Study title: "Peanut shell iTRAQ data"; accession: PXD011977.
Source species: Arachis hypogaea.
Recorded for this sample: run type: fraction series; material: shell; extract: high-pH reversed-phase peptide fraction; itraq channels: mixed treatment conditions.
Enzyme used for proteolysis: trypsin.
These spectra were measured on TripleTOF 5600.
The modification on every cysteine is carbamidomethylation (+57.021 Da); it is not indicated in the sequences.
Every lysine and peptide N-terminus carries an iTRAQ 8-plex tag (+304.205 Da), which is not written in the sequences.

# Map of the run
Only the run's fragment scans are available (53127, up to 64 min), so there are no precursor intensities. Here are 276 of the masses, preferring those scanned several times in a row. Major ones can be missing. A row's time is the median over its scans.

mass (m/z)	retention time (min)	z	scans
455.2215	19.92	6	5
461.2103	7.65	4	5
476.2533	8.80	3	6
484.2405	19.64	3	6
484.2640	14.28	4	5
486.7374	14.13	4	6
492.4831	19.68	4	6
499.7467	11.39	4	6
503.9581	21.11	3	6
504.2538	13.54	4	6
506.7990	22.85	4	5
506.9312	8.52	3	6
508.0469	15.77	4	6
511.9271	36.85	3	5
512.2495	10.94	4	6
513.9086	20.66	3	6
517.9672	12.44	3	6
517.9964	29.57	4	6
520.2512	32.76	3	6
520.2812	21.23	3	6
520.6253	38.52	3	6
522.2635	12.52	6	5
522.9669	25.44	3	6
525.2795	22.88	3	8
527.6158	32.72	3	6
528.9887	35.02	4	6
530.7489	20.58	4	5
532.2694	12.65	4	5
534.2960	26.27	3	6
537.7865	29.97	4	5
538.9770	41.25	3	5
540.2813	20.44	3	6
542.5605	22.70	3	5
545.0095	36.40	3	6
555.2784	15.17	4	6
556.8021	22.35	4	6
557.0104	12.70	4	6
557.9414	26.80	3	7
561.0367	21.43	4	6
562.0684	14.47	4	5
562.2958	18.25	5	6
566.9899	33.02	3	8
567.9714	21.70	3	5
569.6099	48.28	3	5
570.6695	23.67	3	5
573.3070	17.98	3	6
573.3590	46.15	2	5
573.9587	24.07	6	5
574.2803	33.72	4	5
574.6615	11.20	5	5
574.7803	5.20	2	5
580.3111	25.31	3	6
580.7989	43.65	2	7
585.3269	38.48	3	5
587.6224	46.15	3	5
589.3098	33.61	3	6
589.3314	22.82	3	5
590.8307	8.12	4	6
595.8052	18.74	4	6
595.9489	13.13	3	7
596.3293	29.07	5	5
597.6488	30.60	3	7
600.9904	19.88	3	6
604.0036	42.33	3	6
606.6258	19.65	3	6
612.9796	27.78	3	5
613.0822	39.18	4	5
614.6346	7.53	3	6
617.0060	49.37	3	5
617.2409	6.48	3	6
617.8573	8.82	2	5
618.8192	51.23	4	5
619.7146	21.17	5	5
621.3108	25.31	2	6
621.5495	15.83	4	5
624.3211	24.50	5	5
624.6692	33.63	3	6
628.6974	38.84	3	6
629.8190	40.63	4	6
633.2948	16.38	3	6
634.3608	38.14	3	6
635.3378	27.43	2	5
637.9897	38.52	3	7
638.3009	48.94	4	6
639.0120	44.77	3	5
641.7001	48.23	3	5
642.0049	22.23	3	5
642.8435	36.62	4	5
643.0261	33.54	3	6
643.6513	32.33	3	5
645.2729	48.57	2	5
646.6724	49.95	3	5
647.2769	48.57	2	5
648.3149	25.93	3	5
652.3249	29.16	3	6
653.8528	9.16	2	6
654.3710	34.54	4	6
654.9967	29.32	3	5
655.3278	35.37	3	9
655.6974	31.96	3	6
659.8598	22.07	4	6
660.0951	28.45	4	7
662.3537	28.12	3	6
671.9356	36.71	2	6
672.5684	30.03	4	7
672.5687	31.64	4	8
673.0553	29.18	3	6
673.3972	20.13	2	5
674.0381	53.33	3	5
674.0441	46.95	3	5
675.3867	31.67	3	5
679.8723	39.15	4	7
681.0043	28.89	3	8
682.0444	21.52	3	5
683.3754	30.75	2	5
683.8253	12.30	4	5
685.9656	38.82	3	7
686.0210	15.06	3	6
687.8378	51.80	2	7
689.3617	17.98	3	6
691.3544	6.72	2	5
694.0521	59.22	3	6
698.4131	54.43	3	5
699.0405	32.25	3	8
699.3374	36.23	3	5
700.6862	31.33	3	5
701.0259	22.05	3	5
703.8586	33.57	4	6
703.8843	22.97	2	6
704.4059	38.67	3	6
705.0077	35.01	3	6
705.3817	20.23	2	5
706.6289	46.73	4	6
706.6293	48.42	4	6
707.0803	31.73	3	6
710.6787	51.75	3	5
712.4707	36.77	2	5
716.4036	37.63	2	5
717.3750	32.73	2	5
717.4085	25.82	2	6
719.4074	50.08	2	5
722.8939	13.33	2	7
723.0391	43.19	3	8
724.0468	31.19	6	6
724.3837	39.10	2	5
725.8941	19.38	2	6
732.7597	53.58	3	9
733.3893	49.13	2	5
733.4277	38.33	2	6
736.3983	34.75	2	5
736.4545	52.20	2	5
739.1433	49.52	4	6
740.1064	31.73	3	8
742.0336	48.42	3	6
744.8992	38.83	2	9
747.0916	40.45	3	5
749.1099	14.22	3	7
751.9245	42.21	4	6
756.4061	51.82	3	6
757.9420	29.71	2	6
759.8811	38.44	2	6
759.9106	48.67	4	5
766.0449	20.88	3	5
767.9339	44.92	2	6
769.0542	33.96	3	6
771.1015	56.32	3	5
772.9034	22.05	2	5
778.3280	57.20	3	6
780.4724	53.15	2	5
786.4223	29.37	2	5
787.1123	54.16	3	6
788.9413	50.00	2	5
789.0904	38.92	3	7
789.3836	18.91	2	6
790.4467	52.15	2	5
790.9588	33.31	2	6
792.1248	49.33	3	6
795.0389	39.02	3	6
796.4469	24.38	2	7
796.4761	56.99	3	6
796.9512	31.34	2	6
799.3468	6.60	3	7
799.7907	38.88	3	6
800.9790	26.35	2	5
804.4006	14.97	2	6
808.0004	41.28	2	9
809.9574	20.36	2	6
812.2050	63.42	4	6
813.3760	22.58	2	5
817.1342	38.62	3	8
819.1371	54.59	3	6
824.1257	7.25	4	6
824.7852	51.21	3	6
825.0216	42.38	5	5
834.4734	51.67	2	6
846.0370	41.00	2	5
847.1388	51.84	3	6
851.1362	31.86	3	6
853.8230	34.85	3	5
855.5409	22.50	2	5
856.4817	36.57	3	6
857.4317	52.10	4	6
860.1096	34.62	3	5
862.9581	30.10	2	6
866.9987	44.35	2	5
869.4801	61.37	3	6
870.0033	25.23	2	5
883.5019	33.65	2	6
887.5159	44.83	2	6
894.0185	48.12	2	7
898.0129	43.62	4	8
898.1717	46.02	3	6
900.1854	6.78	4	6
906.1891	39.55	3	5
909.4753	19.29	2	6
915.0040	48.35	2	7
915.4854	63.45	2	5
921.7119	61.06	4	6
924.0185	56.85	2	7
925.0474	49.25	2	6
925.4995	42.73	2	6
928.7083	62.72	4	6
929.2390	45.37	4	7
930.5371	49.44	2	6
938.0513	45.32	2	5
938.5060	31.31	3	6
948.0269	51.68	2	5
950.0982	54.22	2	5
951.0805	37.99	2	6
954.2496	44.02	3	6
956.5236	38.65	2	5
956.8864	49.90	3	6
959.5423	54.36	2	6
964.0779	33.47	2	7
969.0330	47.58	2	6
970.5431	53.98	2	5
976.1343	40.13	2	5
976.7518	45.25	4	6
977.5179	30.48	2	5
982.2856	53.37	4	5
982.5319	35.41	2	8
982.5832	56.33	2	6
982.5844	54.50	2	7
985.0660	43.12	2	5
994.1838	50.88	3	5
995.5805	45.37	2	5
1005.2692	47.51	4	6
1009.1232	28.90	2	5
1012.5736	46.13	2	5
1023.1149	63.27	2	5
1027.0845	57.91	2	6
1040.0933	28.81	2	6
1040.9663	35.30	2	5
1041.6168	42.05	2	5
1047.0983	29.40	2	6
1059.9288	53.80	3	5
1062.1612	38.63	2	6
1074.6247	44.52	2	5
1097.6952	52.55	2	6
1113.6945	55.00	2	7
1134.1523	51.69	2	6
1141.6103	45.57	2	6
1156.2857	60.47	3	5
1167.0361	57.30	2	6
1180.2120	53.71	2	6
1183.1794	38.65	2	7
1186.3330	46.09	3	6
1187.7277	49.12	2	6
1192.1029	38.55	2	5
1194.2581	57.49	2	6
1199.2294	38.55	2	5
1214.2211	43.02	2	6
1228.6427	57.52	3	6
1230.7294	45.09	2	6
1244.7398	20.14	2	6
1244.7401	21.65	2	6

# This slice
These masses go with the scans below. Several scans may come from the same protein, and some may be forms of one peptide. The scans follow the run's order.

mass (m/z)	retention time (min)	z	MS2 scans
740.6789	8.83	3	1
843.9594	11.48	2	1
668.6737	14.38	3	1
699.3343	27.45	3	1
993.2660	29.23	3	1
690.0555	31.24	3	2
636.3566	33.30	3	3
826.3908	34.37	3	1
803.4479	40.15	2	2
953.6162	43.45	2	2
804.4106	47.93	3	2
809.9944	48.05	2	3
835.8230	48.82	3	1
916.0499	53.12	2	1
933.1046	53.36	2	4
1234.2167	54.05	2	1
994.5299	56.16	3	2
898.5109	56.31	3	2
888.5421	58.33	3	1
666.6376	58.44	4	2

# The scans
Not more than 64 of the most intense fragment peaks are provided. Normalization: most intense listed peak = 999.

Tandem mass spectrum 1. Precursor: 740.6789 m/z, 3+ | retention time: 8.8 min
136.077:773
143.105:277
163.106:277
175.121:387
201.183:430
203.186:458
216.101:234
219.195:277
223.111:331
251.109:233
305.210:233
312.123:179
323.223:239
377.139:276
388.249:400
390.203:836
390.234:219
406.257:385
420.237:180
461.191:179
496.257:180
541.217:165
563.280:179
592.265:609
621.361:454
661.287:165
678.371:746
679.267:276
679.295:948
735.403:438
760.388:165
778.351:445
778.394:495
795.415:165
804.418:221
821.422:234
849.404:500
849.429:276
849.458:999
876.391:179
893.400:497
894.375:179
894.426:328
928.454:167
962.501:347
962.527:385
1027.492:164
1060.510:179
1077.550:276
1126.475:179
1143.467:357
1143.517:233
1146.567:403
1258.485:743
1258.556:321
Peak labels: 175.121 [y1 +R]; 390.203 [y3 +SQ]; 592.265 [y5 +SD]; 679.295 [y6 +S]; 893.400 [y8 +DV]; 406.257 [b1 +T]; 621.361 [b3 +NT]; 678.371 [b4 +G]; 735.403 [b5 +G]; 849.429 [b6 +N]; 962.527 [b7 +I]; 1077.550 [b8 +D]; 661.287 [y6-H2O]; 1126.475 [y10-NH3]; 1060.510 [b8-NH3]; 1146.567 [b9-H2O]; 136.077 [immonium Y]; 305.210 [tag ion]
Ranked matches:
* TNTGGNIDSYDVSSDSQR (0.99)
Protein: CG-1 domain-containing protein (Ahy_A10g050816, A0A445BAK6)

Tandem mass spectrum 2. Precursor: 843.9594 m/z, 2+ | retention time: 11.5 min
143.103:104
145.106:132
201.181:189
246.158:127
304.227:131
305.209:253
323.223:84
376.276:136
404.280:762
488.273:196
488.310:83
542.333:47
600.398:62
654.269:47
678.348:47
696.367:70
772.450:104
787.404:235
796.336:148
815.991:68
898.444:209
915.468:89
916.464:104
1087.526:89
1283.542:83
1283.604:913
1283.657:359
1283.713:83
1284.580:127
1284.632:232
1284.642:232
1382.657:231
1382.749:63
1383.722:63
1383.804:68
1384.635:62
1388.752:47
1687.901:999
Peak labels: 246.158 [y2 +AR]; 787.404 [y7]; 915.468 [y8 +Q]; 1283.604 [y12]; 404.280 [b1 +V]; 600.398 [b3 +PV]; 772.450 [b5 +GD]; 898.444 [y8-NH3]
Ranked matches:
* VPVGDQPSDIEAR (0.90)
Protein: Dynamin-related protein 3A (Ahy_B10g101201, A0A444WZ08)

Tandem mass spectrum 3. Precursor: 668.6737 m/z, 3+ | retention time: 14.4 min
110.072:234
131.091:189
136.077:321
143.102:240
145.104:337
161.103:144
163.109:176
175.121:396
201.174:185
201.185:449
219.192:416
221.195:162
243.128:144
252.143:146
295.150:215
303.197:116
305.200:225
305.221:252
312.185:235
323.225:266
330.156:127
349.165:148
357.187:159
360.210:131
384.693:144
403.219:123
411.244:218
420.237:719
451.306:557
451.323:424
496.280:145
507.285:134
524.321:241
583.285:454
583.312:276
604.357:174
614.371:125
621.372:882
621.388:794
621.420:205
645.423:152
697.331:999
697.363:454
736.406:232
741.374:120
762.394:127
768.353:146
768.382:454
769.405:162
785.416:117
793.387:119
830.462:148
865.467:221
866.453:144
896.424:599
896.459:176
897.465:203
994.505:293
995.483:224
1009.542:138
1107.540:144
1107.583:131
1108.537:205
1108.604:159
Peak labels: 175.121 [y1 +R]; 411.244 [y3 +VH]; 524.321 [y4 +I]; 621.388 [y5 +P]; 736.406 [y6 +D]; 865.467 [y7 +E]; 994.505 [y8 +E]; 1107.583 [y9 +L]; 420.237 [b1 +D]; 583.312 [b2 +Y]; 768.382 [b4 +NA]; 896.424 [b5 +Q]; 1009.542 [b6 +L]; 295.150 [y2-NH3]; 604.357 [y5-NH3]; 110.072 [immonium H]; 136.077 [immonium Y]
Ranked matches:
* DYNAQLEEDPIVHR as its M+1 isotope (0.99)
Protein: PCI domain-containing protein (Ahy_A10g048042, A0A445B439)

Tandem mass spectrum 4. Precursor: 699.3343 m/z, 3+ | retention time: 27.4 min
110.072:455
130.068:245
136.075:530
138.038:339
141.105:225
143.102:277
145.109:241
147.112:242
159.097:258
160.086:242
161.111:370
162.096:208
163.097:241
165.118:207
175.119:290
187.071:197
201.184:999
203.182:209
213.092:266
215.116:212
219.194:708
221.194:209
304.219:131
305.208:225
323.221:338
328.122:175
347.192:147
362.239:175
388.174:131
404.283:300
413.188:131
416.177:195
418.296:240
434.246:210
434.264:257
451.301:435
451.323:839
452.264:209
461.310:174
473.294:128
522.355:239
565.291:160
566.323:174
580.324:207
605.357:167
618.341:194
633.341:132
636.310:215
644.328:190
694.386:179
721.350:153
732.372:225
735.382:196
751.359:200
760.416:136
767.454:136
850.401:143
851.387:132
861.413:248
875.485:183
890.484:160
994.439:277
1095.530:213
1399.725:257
Peak labels: nothing assigned
Ranked matches: no reliable match

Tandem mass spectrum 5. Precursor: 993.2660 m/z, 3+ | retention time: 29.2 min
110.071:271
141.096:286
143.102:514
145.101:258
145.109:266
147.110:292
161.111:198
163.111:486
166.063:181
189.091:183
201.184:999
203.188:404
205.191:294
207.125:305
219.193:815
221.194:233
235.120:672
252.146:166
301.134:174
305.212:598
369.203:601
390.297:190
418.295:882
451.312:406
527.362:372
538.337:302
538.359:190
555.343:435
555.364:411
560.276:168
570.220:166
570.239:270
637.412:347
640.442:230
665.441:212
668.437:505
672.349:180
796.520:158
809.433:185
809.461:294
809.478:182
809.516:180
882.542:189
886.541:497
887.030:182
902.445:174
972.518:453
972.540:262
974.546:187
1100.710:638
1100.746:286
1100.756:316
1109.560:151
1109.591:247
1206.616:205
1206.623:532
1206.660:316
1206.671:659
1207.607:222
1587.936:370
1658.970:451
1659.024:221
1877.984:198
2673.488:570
Peak labels: 451.312 [y1 +K]; 538.359 [y2 +S]; 637.412 [y3 +V]; 809.461 [y5 +GD]; 972.540 [y6 +Y]; 1109.591 [y7 +H]; 1206.660 [y8 +P]; 1877.984 [y14]; 418.295 [b1 +L]; 555.364 [b2 +H]; 668.437 [b3 +L]; 1100.746 [b4 +K]; 1587.936 [b8]; 1659.024 [b9 +A]; 886.541 [b10²⁺ +L]; 390.297 [a1]; 527.362 [a2]; 640.442 [a3]; 672.349 [int(PWGFAL)]; 110.071 [immonium H]; 305.212 [tag ion]
Ranked matches:
* LHLKPWGFALPHYGDVSK (0.99)
Protein: Cupin type-1 domain-containing protein (Ahy_A03g010686, A0A445DN63)

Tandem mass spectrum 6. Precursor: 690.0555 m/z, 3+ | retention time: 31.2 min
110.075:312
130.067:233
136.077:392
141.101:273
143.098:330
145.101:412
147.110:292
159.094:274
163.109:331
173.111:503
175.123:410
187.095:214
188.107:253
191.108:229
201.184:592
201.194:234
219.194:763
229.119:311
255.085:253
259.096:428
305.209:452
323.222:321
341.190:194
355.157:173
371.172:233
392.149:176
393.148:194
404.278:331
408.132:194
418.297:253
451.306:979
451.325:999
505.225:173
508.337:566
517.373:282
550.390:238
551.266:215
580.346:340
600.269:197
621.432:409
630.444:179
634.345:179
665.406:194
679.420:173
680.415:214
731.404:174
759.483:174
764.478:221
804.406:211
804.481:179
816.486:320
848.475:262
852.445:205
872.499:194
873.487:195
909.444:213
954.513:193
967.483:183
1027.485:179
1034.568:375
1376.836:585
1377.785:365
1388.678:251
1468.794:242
Peak labels: 451.325 [y1 +K]; 508.337 [y2 +G]; 621.432 [y3 +L]; 418.297 [b1 +I]; 517.373 [b2 +V]; 630.444 [b3 +L]; 759.483 [b4 +E]; 1034.568 [b7 +M(+15.99)AG]
Ranked matches:
* IVLEM(+15.99)AGVENALGK (0.99)
Protein: Small ribosomal subunit protein uS5c (Ahy_B10g101078, A0A444WYM2)

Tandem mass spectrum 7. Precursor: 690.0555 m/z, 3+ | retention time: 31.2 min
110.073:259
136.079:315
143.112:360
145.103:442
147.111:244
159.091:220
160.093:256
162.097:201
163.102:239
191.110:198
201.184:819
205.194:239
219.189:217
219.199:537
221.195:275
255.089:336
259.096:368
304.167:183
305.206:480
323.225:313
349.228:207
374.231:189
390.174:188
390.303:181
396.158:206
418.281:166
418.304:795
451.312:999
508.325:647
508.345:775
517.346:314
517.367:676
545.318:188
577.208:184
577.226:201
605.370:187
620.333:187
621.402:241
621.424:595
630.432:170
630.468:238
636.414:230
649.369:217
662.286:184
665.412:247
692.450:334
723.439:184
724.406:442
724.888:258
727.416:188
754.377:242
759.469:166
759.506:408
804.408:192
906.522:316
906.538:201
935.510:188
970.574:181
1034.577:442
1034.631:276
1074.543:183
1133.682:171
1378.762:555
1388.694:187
Same precursor as scan 6 and at about the same time. Shared peaks include that scan's b1, b2, b7, y2 and y3.
Peak labels: 451.312 [y1 +K]; 508.345 [y2 +G]; 621.424 [y3 +L]; 692.450 [y4 +A]; 1034.631 [y7 +VEN]; 418.304 [b1 +I]; 517.367 [b2 +V]; 759.506 [b4 +LE]; 906.522 [b5 +M(+15.99)]; 1034.577 [b7 +AG]; 390.303 [a1]
Ranked matches:
* IVLEM(+15.99)AGVENALGK (0.99)
Protein: Small ribosomal subunit protein uS5c (Ahy_B10g101078, A0A444WYM2)

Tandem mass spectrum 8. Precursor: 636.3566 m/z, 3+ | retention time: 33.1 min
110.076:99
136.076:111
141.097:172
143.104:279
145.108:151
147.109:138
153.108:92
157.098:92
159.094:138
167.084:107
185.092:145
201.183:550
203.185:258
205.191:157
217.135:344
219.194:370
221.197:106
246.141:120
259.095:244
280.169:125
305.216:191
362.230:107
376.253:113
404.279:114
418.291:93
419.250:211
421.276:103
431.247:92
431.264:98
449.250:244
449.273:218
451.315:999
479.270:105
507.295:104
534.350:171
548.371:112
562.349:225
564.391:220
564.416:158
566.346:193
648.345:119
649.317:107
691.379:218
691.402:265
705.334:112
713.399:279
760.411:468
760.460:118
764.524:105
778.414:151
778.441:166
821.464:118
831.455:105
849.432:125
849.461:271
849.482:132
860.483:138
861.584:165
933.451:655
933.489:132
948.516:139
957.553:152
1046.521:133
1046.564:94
Peak labels: 451.315 [y1 +K]; 566.346 [y2 +D]; 713.399 [y3 +F]; 860.483 [y4 +F]; 957.553 [y5 +P]; 479.270 [y5²⁺]; 362.230 [b1 +G]; 449.273 [b2 +S]; 562.349 [b3 +I]; 691.402 [b4 +E]; 778.414 [b5 +S]; 849.461 [b6 +A]; 948.516 [b7 +V]; 760.411 [b5-H2O]; 831.455 [b6-H2O]; 421.276 [a2]; 534.350 [a3]; 821.464 [a6]
Ranked matches:
* GSIESAVPFFDK as its M+2 isotope (0.99)
Protein: MalT-like TPR region domain-containing protein (Ahy_A04g019521, A0A445DG49)

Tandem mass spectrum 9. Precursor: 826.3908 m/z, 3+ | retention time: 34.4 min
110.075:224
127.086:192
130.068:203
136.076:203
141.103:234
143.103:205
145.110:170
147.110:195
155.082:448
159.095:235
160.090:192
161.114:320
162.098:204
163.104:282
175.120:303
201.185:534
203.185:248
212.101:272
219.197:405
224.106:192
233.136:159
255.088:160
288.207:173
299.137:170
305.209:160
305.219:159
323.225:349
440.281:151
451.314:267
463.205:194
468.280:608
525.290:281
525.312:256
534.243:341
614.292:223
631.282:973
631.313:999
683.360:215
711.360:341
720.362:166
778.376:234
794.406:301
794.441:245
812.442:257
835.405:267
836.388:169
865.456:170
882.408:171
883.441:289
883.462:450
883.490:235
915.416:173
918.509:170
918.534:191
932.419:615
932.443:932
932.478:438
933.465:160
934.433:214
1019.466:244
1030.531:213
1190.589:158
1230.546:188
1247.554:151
Peak labels: 175.120 [y1 +R]; 463.205 [y4 +ACG]; 534.243 [y5 +A]; 778.376 [y7 +FP]; 932.443 [y9 +PG]; 1019.466 [y10 +S]; 1230.546 [y12 +PN]; 468.280 [b1 +Y]; 525.290 [b2 +G]; 883.462 [b5 +WTA]; 1030.531 [b6 +F]; 915.416 [y9-NH3]; 794.406 [b4-H2O]; 865.456 [b5-H2O]; 440.281 [a1]; 299.137 [int(PNS)]; 136.076 [immonium Y]
Ranked matches:
* YGWTAFCGPNSPGFPAACGR (0.99)
Protein: chitinase (Ahy_B01g052519, A0A445APP1)

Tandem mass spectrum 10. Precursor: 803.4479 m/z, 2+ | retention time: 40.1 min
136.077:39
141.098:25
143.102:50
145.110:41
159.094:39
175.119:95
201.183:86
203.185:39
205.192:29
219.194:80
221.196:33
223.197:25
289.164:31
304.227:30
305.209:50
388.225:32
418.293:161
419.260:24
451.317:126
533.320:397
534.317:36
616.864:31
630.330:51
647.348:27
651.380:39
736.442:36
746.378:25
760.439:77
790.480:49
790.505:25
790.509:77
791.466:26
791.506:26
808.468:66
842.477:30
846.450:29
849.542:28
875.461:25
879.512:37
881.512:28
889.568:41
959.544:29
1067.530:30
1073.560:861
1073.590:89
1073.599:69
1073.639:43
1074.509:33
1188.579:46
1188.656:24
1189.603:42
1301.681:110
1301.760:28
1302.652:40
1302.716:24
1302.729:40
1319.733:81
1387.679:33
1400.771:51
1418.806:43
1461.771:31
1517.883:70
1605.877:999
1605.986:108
Peak labels: 175.119 [y1 +R]; 647.348 [y5]; 760.439 [y6 +L]; 1073.560 [y9 +PSE]; 1188.579 [y10 +D]; 418.293 [b1 +L]; 533.320 [b2 +D]; 846.450 [b5 +PSE]; 959.544 [b6 +L]; 630.330 [y5-NH3]; 1605.877 [precursor]
Ranked matches:
* LDPSELPFLDR (0.95)
Protein: Spermidine hydroxycinnamoyl transferase (Ahy_B05g074902, A0A444Z027)
Probably co-isolated: YRPGMPILSVVVPEIK (3+, m/z 802.82): 451.317 [y1]; 889.568 [y5]; 1319.733 [b9]; 1418.806 [b10]; 1517.883 [b11]

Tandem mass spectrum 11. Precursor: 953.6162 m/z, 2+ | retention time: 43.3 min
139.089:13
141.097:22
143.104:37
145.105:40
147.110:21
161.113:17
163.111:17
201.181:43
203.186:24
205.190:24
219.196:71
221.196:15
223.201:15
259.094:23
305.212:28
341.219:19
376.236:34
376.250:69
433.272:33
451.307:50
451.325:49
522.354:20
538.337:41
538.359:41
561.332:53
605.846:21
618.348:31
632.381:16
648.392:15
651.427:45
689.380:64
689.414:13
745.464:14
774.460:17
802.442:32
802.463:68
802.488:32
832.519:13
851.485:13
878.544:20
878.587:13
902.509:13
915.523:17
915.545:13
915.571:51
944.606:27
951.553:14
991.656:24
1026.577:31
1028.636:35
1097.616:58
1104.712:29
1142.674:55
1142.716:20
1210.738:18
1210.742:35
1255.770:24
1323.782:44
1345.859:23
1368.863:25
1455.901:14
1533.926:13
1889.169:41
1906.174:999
Peak labels: 451.325 [y1 +K]; 538.359 [y2 +S]; 651.427 [y3 +L]; 878.544 [y5 +NI]; 991.656 [y6 +L]; 1104.712 [y7 +L]; 1345.859 [y10 +GAL]; 376.250 [b1 +A]; 433.272 [b2 +G]; 561.332 [b3 +Q]; 618.348 [b4 +G]; 689.380 [b5 +A]; 802.463 [b6 +L]; 915.545 [b7 +L]; 1028.636 [b8 +L]; 1142.674 [b9 +N]; 1255.770 [b10 +I]; 1368.863 [b11 +L]; 1455.901 [b12 +S]; 944.606 [precursor-H2O²⁺]; 341.219 [int(LLN)]; 305.212 [tag ion]
Ranked matches:
* AGQGALLLNILSK (0.99)
Protein: Dynamin-related protein 3A (Ahy_B10g101201, A0A444WZ08)

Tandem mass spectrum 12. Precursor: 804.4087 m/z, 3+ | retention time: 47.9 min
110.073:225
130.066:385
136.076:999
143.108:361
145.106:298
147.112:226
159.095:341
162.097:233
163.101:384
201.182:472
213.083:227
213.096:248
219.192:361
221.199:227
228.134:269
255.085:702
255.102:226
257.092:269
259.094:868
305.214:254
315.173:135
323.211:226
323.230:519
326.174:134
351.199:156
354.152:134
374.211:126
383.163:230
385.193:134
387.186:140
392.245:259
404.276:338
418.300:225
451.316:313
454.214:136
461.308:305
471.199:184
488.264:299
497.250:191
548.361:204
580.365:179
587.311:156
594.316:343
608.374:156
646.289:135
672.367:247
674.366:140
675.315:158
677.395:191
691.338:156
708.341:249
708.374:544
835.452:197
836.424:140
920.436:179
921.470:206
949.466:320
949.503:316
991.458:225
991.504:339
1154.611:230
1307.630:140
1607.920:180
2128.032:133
Peak labels: 374.211 [y3 +QAR]; 488.264 [y4 +N]; 672.367 [y6 +AL]; 835.452 [y7 +Y]; 949.503 [y8 +N]; 1307.630 [y11 +NMI]; 392.245 [b1 +S]; 594.316 [b3 +MA]; 708.374 [b4 +N]; 920.436 [b6 +PD]; 691.338 [b4-NH3]; 136.076 [immonium Y]; 305.214 [tag ion]
Ranked matches:
* SMANPDAINMINYALNQAR (0.99)
Protein: MalT-like TPR region domain-containing protein (Ahy_A04g019521, A0A445DG49)

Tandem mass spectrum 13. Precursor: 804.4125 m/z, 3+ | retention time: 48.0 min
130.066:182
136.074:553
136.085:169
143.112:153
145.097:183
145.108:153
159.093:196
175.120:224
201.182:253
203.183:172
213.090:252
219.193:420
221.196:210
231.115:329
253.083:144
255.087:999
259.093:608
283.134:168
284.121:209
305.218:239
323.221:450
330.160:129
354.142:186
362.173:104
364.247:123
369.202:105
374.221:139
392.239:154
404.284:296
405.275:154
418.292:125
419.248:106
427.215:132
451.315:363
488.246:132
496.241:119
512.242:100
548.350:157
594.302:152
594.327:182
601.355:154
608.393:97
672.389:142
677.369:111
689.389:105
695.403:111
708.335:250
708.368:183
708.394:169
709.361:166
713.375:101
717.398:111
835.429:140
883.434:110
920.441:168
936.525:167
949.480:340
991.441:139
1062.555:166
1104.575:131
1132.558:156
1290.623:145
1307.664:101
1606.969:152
The same precursor as scan 12 and at about the same time. Recurring here: scan 12's b1, b3, b4, b6 and y3.
Peak labels: 175.120 [y1 +R]; 374.221 [y3 +QA]; 601.355 [y5 +LN]; 672.389 [y6 +A]; 835.429 [y7 +Y]; 949.480 [y8 +N]; 1062.555 [y9 +I]; 1307.664 [y11 +NM]; 392.239 [b1 +S]; 594.327 [b3 +MA]; 708.368 [b4 +N]; 920.441 [b6 +PD]; 1104.575 [b8 +AI]; 1290.623 [y11-NH3]; 364.247 [a1]; 136.074 [immonium Y]
Ranked matches:
* SMANPDAINMINYALNQAR (0.99)
Protein: MalT-like TPR region domain-containing protein (Ahy_A04g019521, A0A445DG49)

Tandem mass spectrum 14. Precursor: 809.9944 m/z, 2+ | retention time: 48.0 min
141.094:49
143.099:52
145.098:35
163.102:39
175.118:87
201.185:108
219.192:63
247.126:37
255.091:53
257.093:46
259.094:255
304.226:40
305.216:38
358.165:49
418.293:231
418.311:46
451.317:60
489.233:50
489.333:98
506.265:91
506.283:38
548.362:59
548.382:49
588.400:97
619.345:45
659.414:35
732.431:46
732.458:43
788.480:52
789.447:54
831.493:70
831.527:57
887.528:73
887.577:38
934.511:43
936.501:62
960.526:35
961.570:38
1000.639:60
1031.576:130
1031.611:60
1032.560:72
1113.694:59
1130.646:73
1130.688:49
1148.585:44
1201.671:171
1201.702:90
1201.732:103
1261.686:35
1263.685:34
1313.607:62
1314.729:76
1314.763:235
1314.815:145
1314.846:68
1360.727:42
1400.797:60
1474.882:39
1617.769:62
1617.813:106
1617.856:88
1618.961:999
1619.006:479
Peak labels: 175.118 [y1 +R]; 506.265 [y4 +PAY]; 619.345 [y5 +L]; 732.431 [y6 +L]; 831.493 [y7 +V]; 960.526 [y8 +E]; 1031.576 [y9 +A]; 1130.646 [y10 +V]; 1201.702 [y11 +A]; 418.293 [b1 +L]; 489.333 [b2 +A]; 588.400 [b3 +V]; 788.480 [b5 +AE]; 887.528 [b6 +V]; 1000.639 [b7 +L]; 1113.694 [b8 +L]; 489.233 [y4-NH3]; 1618.961 [precursor]
Ranked matches:
* LAVAEVLLPAYR (0.99)
Protein: Exocyst subunit Exo70 family protein (Ahy_B09g098469, A0A444XRB4)

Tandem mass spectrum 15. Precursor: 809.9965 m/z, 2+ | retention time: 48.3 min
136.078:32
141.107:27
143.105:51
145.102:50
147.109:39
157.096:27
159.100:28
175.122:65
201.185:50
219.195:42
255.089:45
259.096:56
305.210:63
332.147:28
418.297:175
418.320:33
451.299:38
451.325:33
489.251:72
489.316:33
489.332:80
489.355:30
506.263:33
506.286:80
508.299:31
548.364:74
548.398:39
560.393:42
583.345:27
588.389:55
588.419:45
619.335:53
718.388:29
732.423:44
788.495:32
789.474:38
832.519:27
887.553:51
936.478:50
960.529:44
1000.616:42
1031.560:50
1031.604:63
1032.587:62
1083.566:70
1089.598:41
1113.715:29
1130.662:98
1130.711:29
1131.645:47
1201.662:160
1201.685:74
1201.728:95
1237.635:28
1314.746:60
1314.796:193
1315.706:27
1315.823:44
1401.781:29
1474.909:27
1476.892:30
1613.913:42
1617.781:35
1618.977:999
Same precursor as scan 14 and at about the same time. Recurring here: scan 14's b2, b5, b7, b8, y1, y4, y10 and y11.
Peak labels: 175.122 [y1 +R]; 506.263 [y4 +PAY]; 1031.604 [y9]; 1130.662 [y10 +V]; 1201.685 [y11 +A]; 418.297 [b1 +L]; 489.332 [b2 +A]; 788.495 [b5 +VAE]; 887.553 [b6 +V]; 1000.616 [b7 +L]; 1113.715 [b8 +L]; 489.251 [y4-NH3]; 1618.977 [precursor]; 136.078 [immonium Y]; 305.210 [tag ion]
Ranked matches:
* LAVAEVLLPAYR (0.99)
Protein: Exocyst subunit Exo70 family protein (Ahy_B09g098469, A0A444XRB4)

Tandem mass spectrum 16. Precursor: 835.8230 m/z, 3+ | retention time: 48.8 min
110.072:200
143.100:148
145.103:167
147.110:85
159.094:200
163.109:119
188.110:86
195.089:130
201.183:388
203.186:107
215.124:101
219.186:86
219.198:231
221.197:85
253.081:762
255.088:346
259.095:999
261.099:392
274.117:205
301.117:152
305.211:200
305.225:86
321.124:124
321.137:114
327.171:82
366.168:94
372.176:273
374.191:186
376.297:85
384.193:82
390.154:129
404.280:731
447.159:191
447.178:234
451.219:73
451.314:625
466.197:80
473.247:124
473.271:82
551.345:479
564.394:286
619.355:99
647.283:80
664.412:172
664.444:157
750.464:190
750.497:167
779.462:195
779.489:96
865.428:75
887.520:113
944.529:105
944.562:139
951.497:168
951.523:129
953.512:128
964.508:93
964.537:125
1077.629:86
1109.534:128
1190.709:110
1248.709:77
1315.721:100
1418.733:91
Peak labels: 451.314 [y1 +K]; 564.394 [y2 +I]; 944.562 [y5 +GHW]; 1315.721 [y9]; 404.280 [b1 +V]; 551.345 [b2 +F]; 664.444 [b3 +I]; 779.462 [b4 +N(+0.98)]; 964.537 [b6 +GQ]; 1077.629 [b7 +L]; 1190.709 [b8 +I]; 110.072 [immonium H]; 159.094 [immonium W]; 305.211 [tag ion]
Ranked matches:
* VFIN(+0.98)GQLIGNTVGHWIK (0.98)
Protein: Beta-galactosidase (Ahy_B03g068786, A0A445AAT1)

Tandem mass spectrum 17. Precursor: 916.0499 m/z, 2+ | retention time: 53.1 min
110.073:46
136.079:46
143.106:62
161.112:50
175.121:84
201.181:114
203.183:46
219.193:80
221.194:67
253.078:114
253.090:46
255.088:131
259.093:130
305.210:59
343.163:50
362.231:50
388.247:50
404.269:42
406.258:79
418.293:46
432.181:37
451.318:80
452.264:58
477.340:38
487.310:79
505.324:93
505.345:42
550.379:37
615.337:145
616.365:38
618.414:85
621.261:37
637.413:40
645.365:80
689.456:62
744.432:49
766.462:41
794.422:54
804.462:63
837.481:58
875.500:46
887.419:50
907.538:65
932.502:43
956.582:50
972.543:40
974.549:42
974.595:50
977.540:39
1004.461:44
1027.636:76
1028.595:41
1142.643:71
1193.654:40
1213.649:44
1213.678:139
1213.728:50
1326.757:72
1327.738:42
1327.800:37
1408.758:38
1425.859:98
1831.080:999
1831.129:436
Peak labels: 175.121 [y1 +R]; 645.365 [y7]; 744.432 [y8 +V]; 956.582 [y10 +VI]; 1027.636 [y11 +A]; 1142.643 [y12 +D]; 1213.678 [y13 +A]; 1326.757 [y14 +L]; 1425.859 [y15 +V]; 406.258 [b1 +T]; 505.324 [b2 +V]; 618.414 [b3 +L]; 689.456 [b4 +A]; 804.462 [b5 +D]; 875.500 [b6 +A]; 974.595 [b7 +V]; 487.310 [b2-H2O]; 477.340 [a2]; 907.538 [precursor-NH3²⁺]; 1831.080 [precursor]; 305.210 [tag ion]
Ranked matches:
* TVLADAVIVATGAVAR (0.99)
Protein: Thioredoxin reductase (Ahy_A01g003818, A0A445EUB9)

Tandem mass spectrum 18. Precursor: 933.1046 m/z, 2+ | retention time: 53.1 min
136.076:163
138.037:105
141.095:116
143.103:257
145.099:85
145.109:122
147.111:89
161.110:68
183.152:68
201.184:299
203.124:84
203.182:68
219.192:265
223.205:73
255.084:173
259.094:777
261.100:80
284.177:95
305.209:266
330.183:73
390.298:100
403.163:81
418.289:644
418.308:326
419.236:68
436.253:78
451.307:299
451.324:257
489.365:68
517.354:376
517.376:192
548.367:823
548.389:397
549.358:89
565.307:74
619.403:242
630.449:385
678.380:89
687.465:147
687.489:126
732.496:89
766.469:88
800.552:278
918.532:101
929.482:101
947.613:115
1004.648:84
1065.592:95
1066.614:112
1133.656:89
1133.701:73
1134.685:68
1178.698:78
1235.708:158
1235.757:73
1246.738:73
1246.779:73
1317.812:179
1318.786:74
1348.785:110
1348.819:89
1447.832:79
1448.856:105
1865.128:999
Peak labels: 451.324 [y1 +K]; 548.367 [y2 +P]; 619.403 [y3 +A]; 732.496 [y4 +I]; 1178.698 [y8]; 1235.708 [y9 +G]; 1348.819 [y10 +L]; 418.289 [b1 +I]; 630.449 [b3 +VL]; 687.465 [b4 +G]; 800.552 [b5 +L]; 947.613 [b6 +F]; 1004.648 [b7 +G]; 1133.701 [b8 +E]; 1246.779 [b9 +I]; 1317.812 [b10 +A]; 390.298 [a1]; 489.365 [a2]
Ranked matches:
* IVLGLFGEIAPK (0.99)
Protein: peptidylprolyl isomerase (Ahy_B06g080826, A0A444YJ22)

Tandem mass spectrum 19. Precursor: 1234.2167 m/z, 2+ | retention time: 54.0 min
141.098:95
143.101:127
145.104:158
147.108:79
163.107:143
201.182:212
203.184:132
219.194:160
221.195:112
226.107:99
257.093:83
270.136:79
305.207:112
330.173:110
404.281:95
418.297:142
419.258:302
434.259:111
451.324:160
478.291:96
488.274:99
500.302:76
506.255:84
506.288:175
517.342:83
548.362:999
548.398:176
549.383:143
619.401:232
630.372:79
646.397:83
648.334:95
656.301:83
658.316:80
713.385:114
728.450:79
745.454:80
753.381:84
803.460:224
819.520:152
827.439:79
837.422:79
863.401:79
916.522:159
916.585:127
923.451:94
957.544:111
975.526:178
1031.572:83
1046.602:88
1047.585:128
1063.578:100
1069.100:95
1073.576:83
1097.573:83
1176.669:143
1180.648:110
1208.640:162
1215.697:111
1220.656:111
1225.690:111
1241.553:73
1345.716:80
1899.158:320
Peak labels: 451.324 [y1 +K]; 548.362 [y2 +P]; 619.401 [y3 +A]; 819.520 [y5 +SI]; 1176.669 [y8 +ELD]; 419.258 [b1 +N]; 506.288 [b2 +S]; 803.460 [b5 +PSI]; 916.522 [b6 +I]; 488.274 [b2-H2O]; 1046.602 [b7-NH3]; 478.291 [a2]; 1225.690 [precursor-NH3²⁺]
Ranked matches:
* NSPSIIFIDELDSIAPK (0.99)
Protein: Cell division cycle protein 48 (Ahy_A03g013945, A0A445DWR8)

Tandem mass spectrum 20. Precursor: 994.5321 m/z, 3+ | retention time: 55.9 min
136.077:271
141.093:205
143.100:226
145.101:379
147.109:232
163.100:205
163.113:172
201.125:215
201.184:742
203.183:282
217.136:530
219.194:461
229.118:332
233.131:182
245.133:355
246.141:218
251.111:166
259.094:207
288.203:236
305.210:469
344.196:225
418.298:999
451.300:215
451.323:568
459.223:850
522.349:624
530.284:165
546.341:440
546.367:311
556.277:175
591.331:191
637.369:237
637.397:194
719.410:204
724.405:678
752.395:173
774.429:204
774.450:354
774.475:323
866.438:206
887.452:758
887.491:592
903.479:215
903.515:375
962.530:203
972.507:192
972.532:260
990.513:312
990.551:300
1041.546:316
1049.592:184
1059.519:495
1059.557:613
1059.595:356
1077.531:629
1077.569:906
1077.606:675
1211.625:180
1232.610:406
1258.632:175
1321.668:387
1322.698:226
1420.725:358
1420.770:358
Peak labels: 451.323 [y1 +K]; 522.349 [y2 +A]; 637.397 [y3 +D]; 724.405 [y4 +S]; 887.491 [y5 +Y]; 1232.610 [y8 +DMV]; 418.298 [b1 +L]; 546.367 [b2 +Q]; 774.475 [b4 +LD]; 903.515 [b5 +E]; 990.551 [b6 +S]; 1077.569 [b7 +S]; 1420.770 [b10 +PFV]; 972.532 [b6-H2O]; 1059.557 [b7-H2O]; 344.196 [int(PFV)]; 136.077 [immonium Y]
Ranked matches:
* LQLDESSPFVDLTDMVYSDAK (0.99)
Protein: Glucose/Sorbosone dehydrogenase domain-containing protein (Ahy_B01g057060, A0A445B069)

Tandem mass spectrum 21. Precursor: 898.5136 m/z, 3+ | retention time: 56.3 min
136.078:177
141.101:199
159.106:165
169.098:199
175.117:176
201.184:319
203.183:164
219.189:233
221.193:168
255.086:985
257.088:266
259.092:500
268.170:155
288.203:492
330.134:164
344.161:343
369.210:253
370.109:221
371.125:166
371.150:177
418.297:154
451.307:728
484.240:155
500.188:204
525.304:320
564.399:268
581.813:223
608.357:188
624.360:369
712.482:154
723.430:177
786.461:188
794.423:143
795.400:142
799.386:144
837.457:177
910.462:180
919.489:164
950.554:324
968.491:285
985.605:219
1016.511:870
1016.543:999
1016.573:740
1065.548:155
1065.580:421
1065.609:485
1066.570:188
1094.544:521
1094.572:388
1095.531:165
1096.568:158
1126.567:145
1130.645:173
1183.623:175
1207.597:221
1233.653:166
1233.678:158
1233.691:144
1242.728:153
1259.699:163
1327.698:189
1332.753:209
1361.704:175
Peak labels: 175.117 [y1 +R]; 288.203 [y2 +I]; 919.489 [y8]; 1016.543 [y9 +P]; 1361.704 [y12 +MTL]; 525.304 [b2 +GY]; 624.360 [b3 +V]; 723.430 [b4 +V]; 837.457 [b5 +N]; 950.554 [b6 +L]; 1065.580 [b7 +D]; 1233.678 [b9 +PA]; 1332.753 [b10 +V]; 136.078 [immonium Y]
Ranked matches:
* GYVVNLDPAVMTLPFAANIDIR (0.99)
Protein: GPN-loop GTPase (Ahy_B10g101013, A0A444WYD6)

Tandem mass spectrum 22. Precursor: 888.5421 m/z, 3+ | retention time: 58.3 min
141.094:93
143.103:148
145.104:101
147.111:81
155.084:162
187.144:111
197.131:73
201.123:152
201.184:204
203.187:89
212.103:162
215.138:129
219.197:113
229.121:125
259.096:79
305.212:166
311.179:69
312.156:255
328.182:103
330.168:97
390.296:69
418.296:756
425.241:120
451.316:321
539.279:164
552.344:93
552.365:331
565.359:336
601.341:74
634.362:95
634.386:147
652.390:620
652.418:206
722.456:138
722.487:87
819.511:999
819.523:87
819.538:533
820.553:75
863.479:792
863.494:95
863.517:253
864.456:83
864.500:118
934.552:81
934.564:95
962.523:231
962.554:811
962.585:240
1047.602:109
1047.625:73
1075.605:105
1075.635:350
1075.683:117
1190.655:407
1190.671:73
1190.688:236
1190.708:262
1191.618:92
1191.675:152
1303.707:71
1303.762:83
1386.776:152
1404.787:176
Peak labels: 451.316 [y1 +K]; 552.365 [y2 +T]; 722.456 [y4 +GI]; 819.523 [y5 +P]; 1047.625 [y7 +DL]; 418.296 [b1 +I]; 565.359 [b2 +F]; 652.390 [b3 +S]; 863.494 [b5 +PN]; 962.554 [b6 +V]; 1075.635 [b7 +L]; 1190.671 [b8 +D]; 1303.762 [b9 +I]; 1404.787 [b10 +T]; 634.386 [b3-H2O]; 1386.776 [b10-H2O]; 390.296 [a1]; 934.564 [a6]; 539.279 [int(PNVLD)]; 305.212 [tag ion]
Ranked matches:
* IFSPNVLDITLVDLPGITK (0.99)
Protein: Dynamin-related protein 3A (Ahy_B10g101201, A0A444WZ08)

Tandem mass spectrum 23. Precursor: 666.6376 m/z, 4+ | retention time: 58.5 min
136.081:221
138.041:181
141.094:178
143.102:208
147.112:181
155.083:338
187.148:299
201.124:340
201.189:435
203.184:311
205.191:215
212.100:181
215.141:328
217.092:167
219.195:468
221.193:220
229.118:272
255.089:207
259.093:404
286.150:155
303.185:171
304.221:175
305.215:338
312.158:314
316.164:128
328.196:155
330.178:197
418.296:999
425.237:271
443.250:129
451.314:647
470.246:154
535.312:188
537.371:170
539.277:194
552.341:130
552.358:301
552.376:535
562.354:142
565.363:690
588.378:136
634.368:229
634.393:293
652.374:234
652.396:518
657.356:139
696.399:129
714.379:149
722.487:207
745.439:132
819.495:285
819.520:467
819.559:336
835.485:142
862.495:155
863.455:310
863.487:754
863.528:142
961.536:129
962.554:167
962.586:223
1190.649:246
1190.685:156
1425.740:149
Same neutral mass as scan 22, at another charge and at about the same time. Recurring here: that scan's b2, b3, b5, b6, b8, y1, y2 and y5.
Peak labels: 451.314 [y1 +K]; 552.358 [y2 +T]; 819.520 [y5 +PGI]; 418.296 [b1 +I]; 565.363 [b2 +F]; 652.396 [b3 +S]; 863.487 [b5 +PN]; 962.554 [b6 +V]; 1190.685 [b8 +LD]; 634.393 [b3-H2O]; 537.371 [a2]; 425.237 [int(VDLP)]; 443.250 [int(LDIT)]; 539.277 [int(PNVLD)]
Ranked matches:
* IFSPNVLDITLVDLPGITK (0.99)
Protein: Dynamin-related protein 3A (Ahy_B10g101201, A0A444WZ08)

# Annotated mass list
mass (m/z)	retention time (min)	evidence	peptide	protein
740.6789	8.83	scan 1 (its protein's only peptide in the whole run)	TNTGGNIDSYDVSSDSQR	CG-1 domain-containing protein (A0A445BAK6) (rests on one peptide)
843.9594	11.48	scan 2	VPVGDQPSDIEAR	Dynamin-related protein 3A (A0A444WZ08)
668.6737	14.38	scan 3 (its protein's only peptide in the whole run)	DYNAQLEEDPIVHR as its M+1 isotope	PCI domain-containing protein (A0A445B439) (rests on one peptide)
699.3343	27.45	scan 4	not assigned	-
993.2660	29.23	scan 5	LHLKPWGFALPHYGDVSK	Cupin type-1 domain-containing protein (A0A445DN63)
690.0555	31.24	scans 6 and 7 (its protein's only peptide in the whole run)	IVLEM(+15.99)AGVENALGK	Small ribosomal subunit protein uS5c (A0A444WYM2) (rests on one peptide)
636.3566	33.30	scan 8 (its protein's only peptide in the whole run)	GSIESAVPFFDK as its M+2 isotope	MalT-like TPR region domain-containing protein (A0A445DG49) (rests on one peptide)
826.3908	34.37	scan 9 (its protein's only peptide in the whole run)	YGWTAFCGPNSPGFPAACGR	chitinase (A0A445APP1) (rests on one peptide)
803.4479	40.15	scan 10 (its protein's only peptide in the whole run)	LDPSELPFLDR	Spermidine hydroxycinnamoyl transferase (A0A444Z027) (rests on one peptide)
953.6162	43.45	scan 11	AGQGALLLNILSK	Dynamin-related protein 3A (A0A444WZ08)
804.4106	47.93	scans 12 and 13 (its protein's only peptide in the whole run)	SMANPDAINMINYALNQAR	MalT-like TPR region domain-containing protein (A0A445DG49) (rests on one peptide)
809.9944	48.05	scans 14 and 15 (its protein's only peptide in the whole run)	LAVAEVLLPAYR	Exocyst subunit Exo70 family protein (A0A444XRB4) (rests on one peptide)
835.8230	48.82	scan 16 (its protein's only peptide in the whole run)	VFIN(+0.98)GQLIGNTVGHWIK	Beta-galactosidase (A0A445AAT1) (rests on one peptide)
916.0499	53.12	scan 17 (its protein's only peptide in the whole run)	TVLADAVIVATGAVAR	Thioredoxin reductase (A0A445EUB9) (rests on one peptide)
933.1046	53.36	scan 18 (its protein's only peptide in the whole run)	IVLGLFGEIAPK	peptidylprolyl isomerase (A0A444YJ22) (rests on one peptide)
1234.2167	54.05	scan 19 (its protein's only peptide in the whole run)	NSPSIIFIDELDSIAPK	Cell division cycle protein 48 (A0A445DWR8) (rests on one peptide)
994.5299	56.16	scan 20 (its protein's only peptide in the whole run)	LQLDESSPFVDLTDMVYSDAK	Glucose/Sorbosone dehydrogenase domain-containing protein (A0A445B069) (rests on one peptide)
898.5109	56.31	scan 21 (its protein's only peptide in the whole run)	GYVVNLDPAVMTLPFAANIDIR	GPN-loop GTPase (A0A444WYD6) (rests on one peptide)
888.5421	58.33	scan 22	IFSPNVLDITLVDLPGITK	Dynamin-related protein 3A (A0A444WZ08)
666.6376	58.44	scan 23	IFSPNVLDITLVDLPGITK	Dynamin-related protein 3A (A0A444WZ08)

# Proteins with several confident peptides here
- Scans 2, 11, 22 and 23: 3 peptides of Dynamin-related protein 3A (Ahy_B10g101201, A0A444WZ08). These scans cover residues 146-177 and 344-356 of its 899 residues.
- Scans 8, 12 and 13: 2 peptides of MalT-like TPR region domain-containing protein (Ahy_A04g019521, A0A445DG49). These scans cover residues 57-75 and 210-221 of its 451 residues.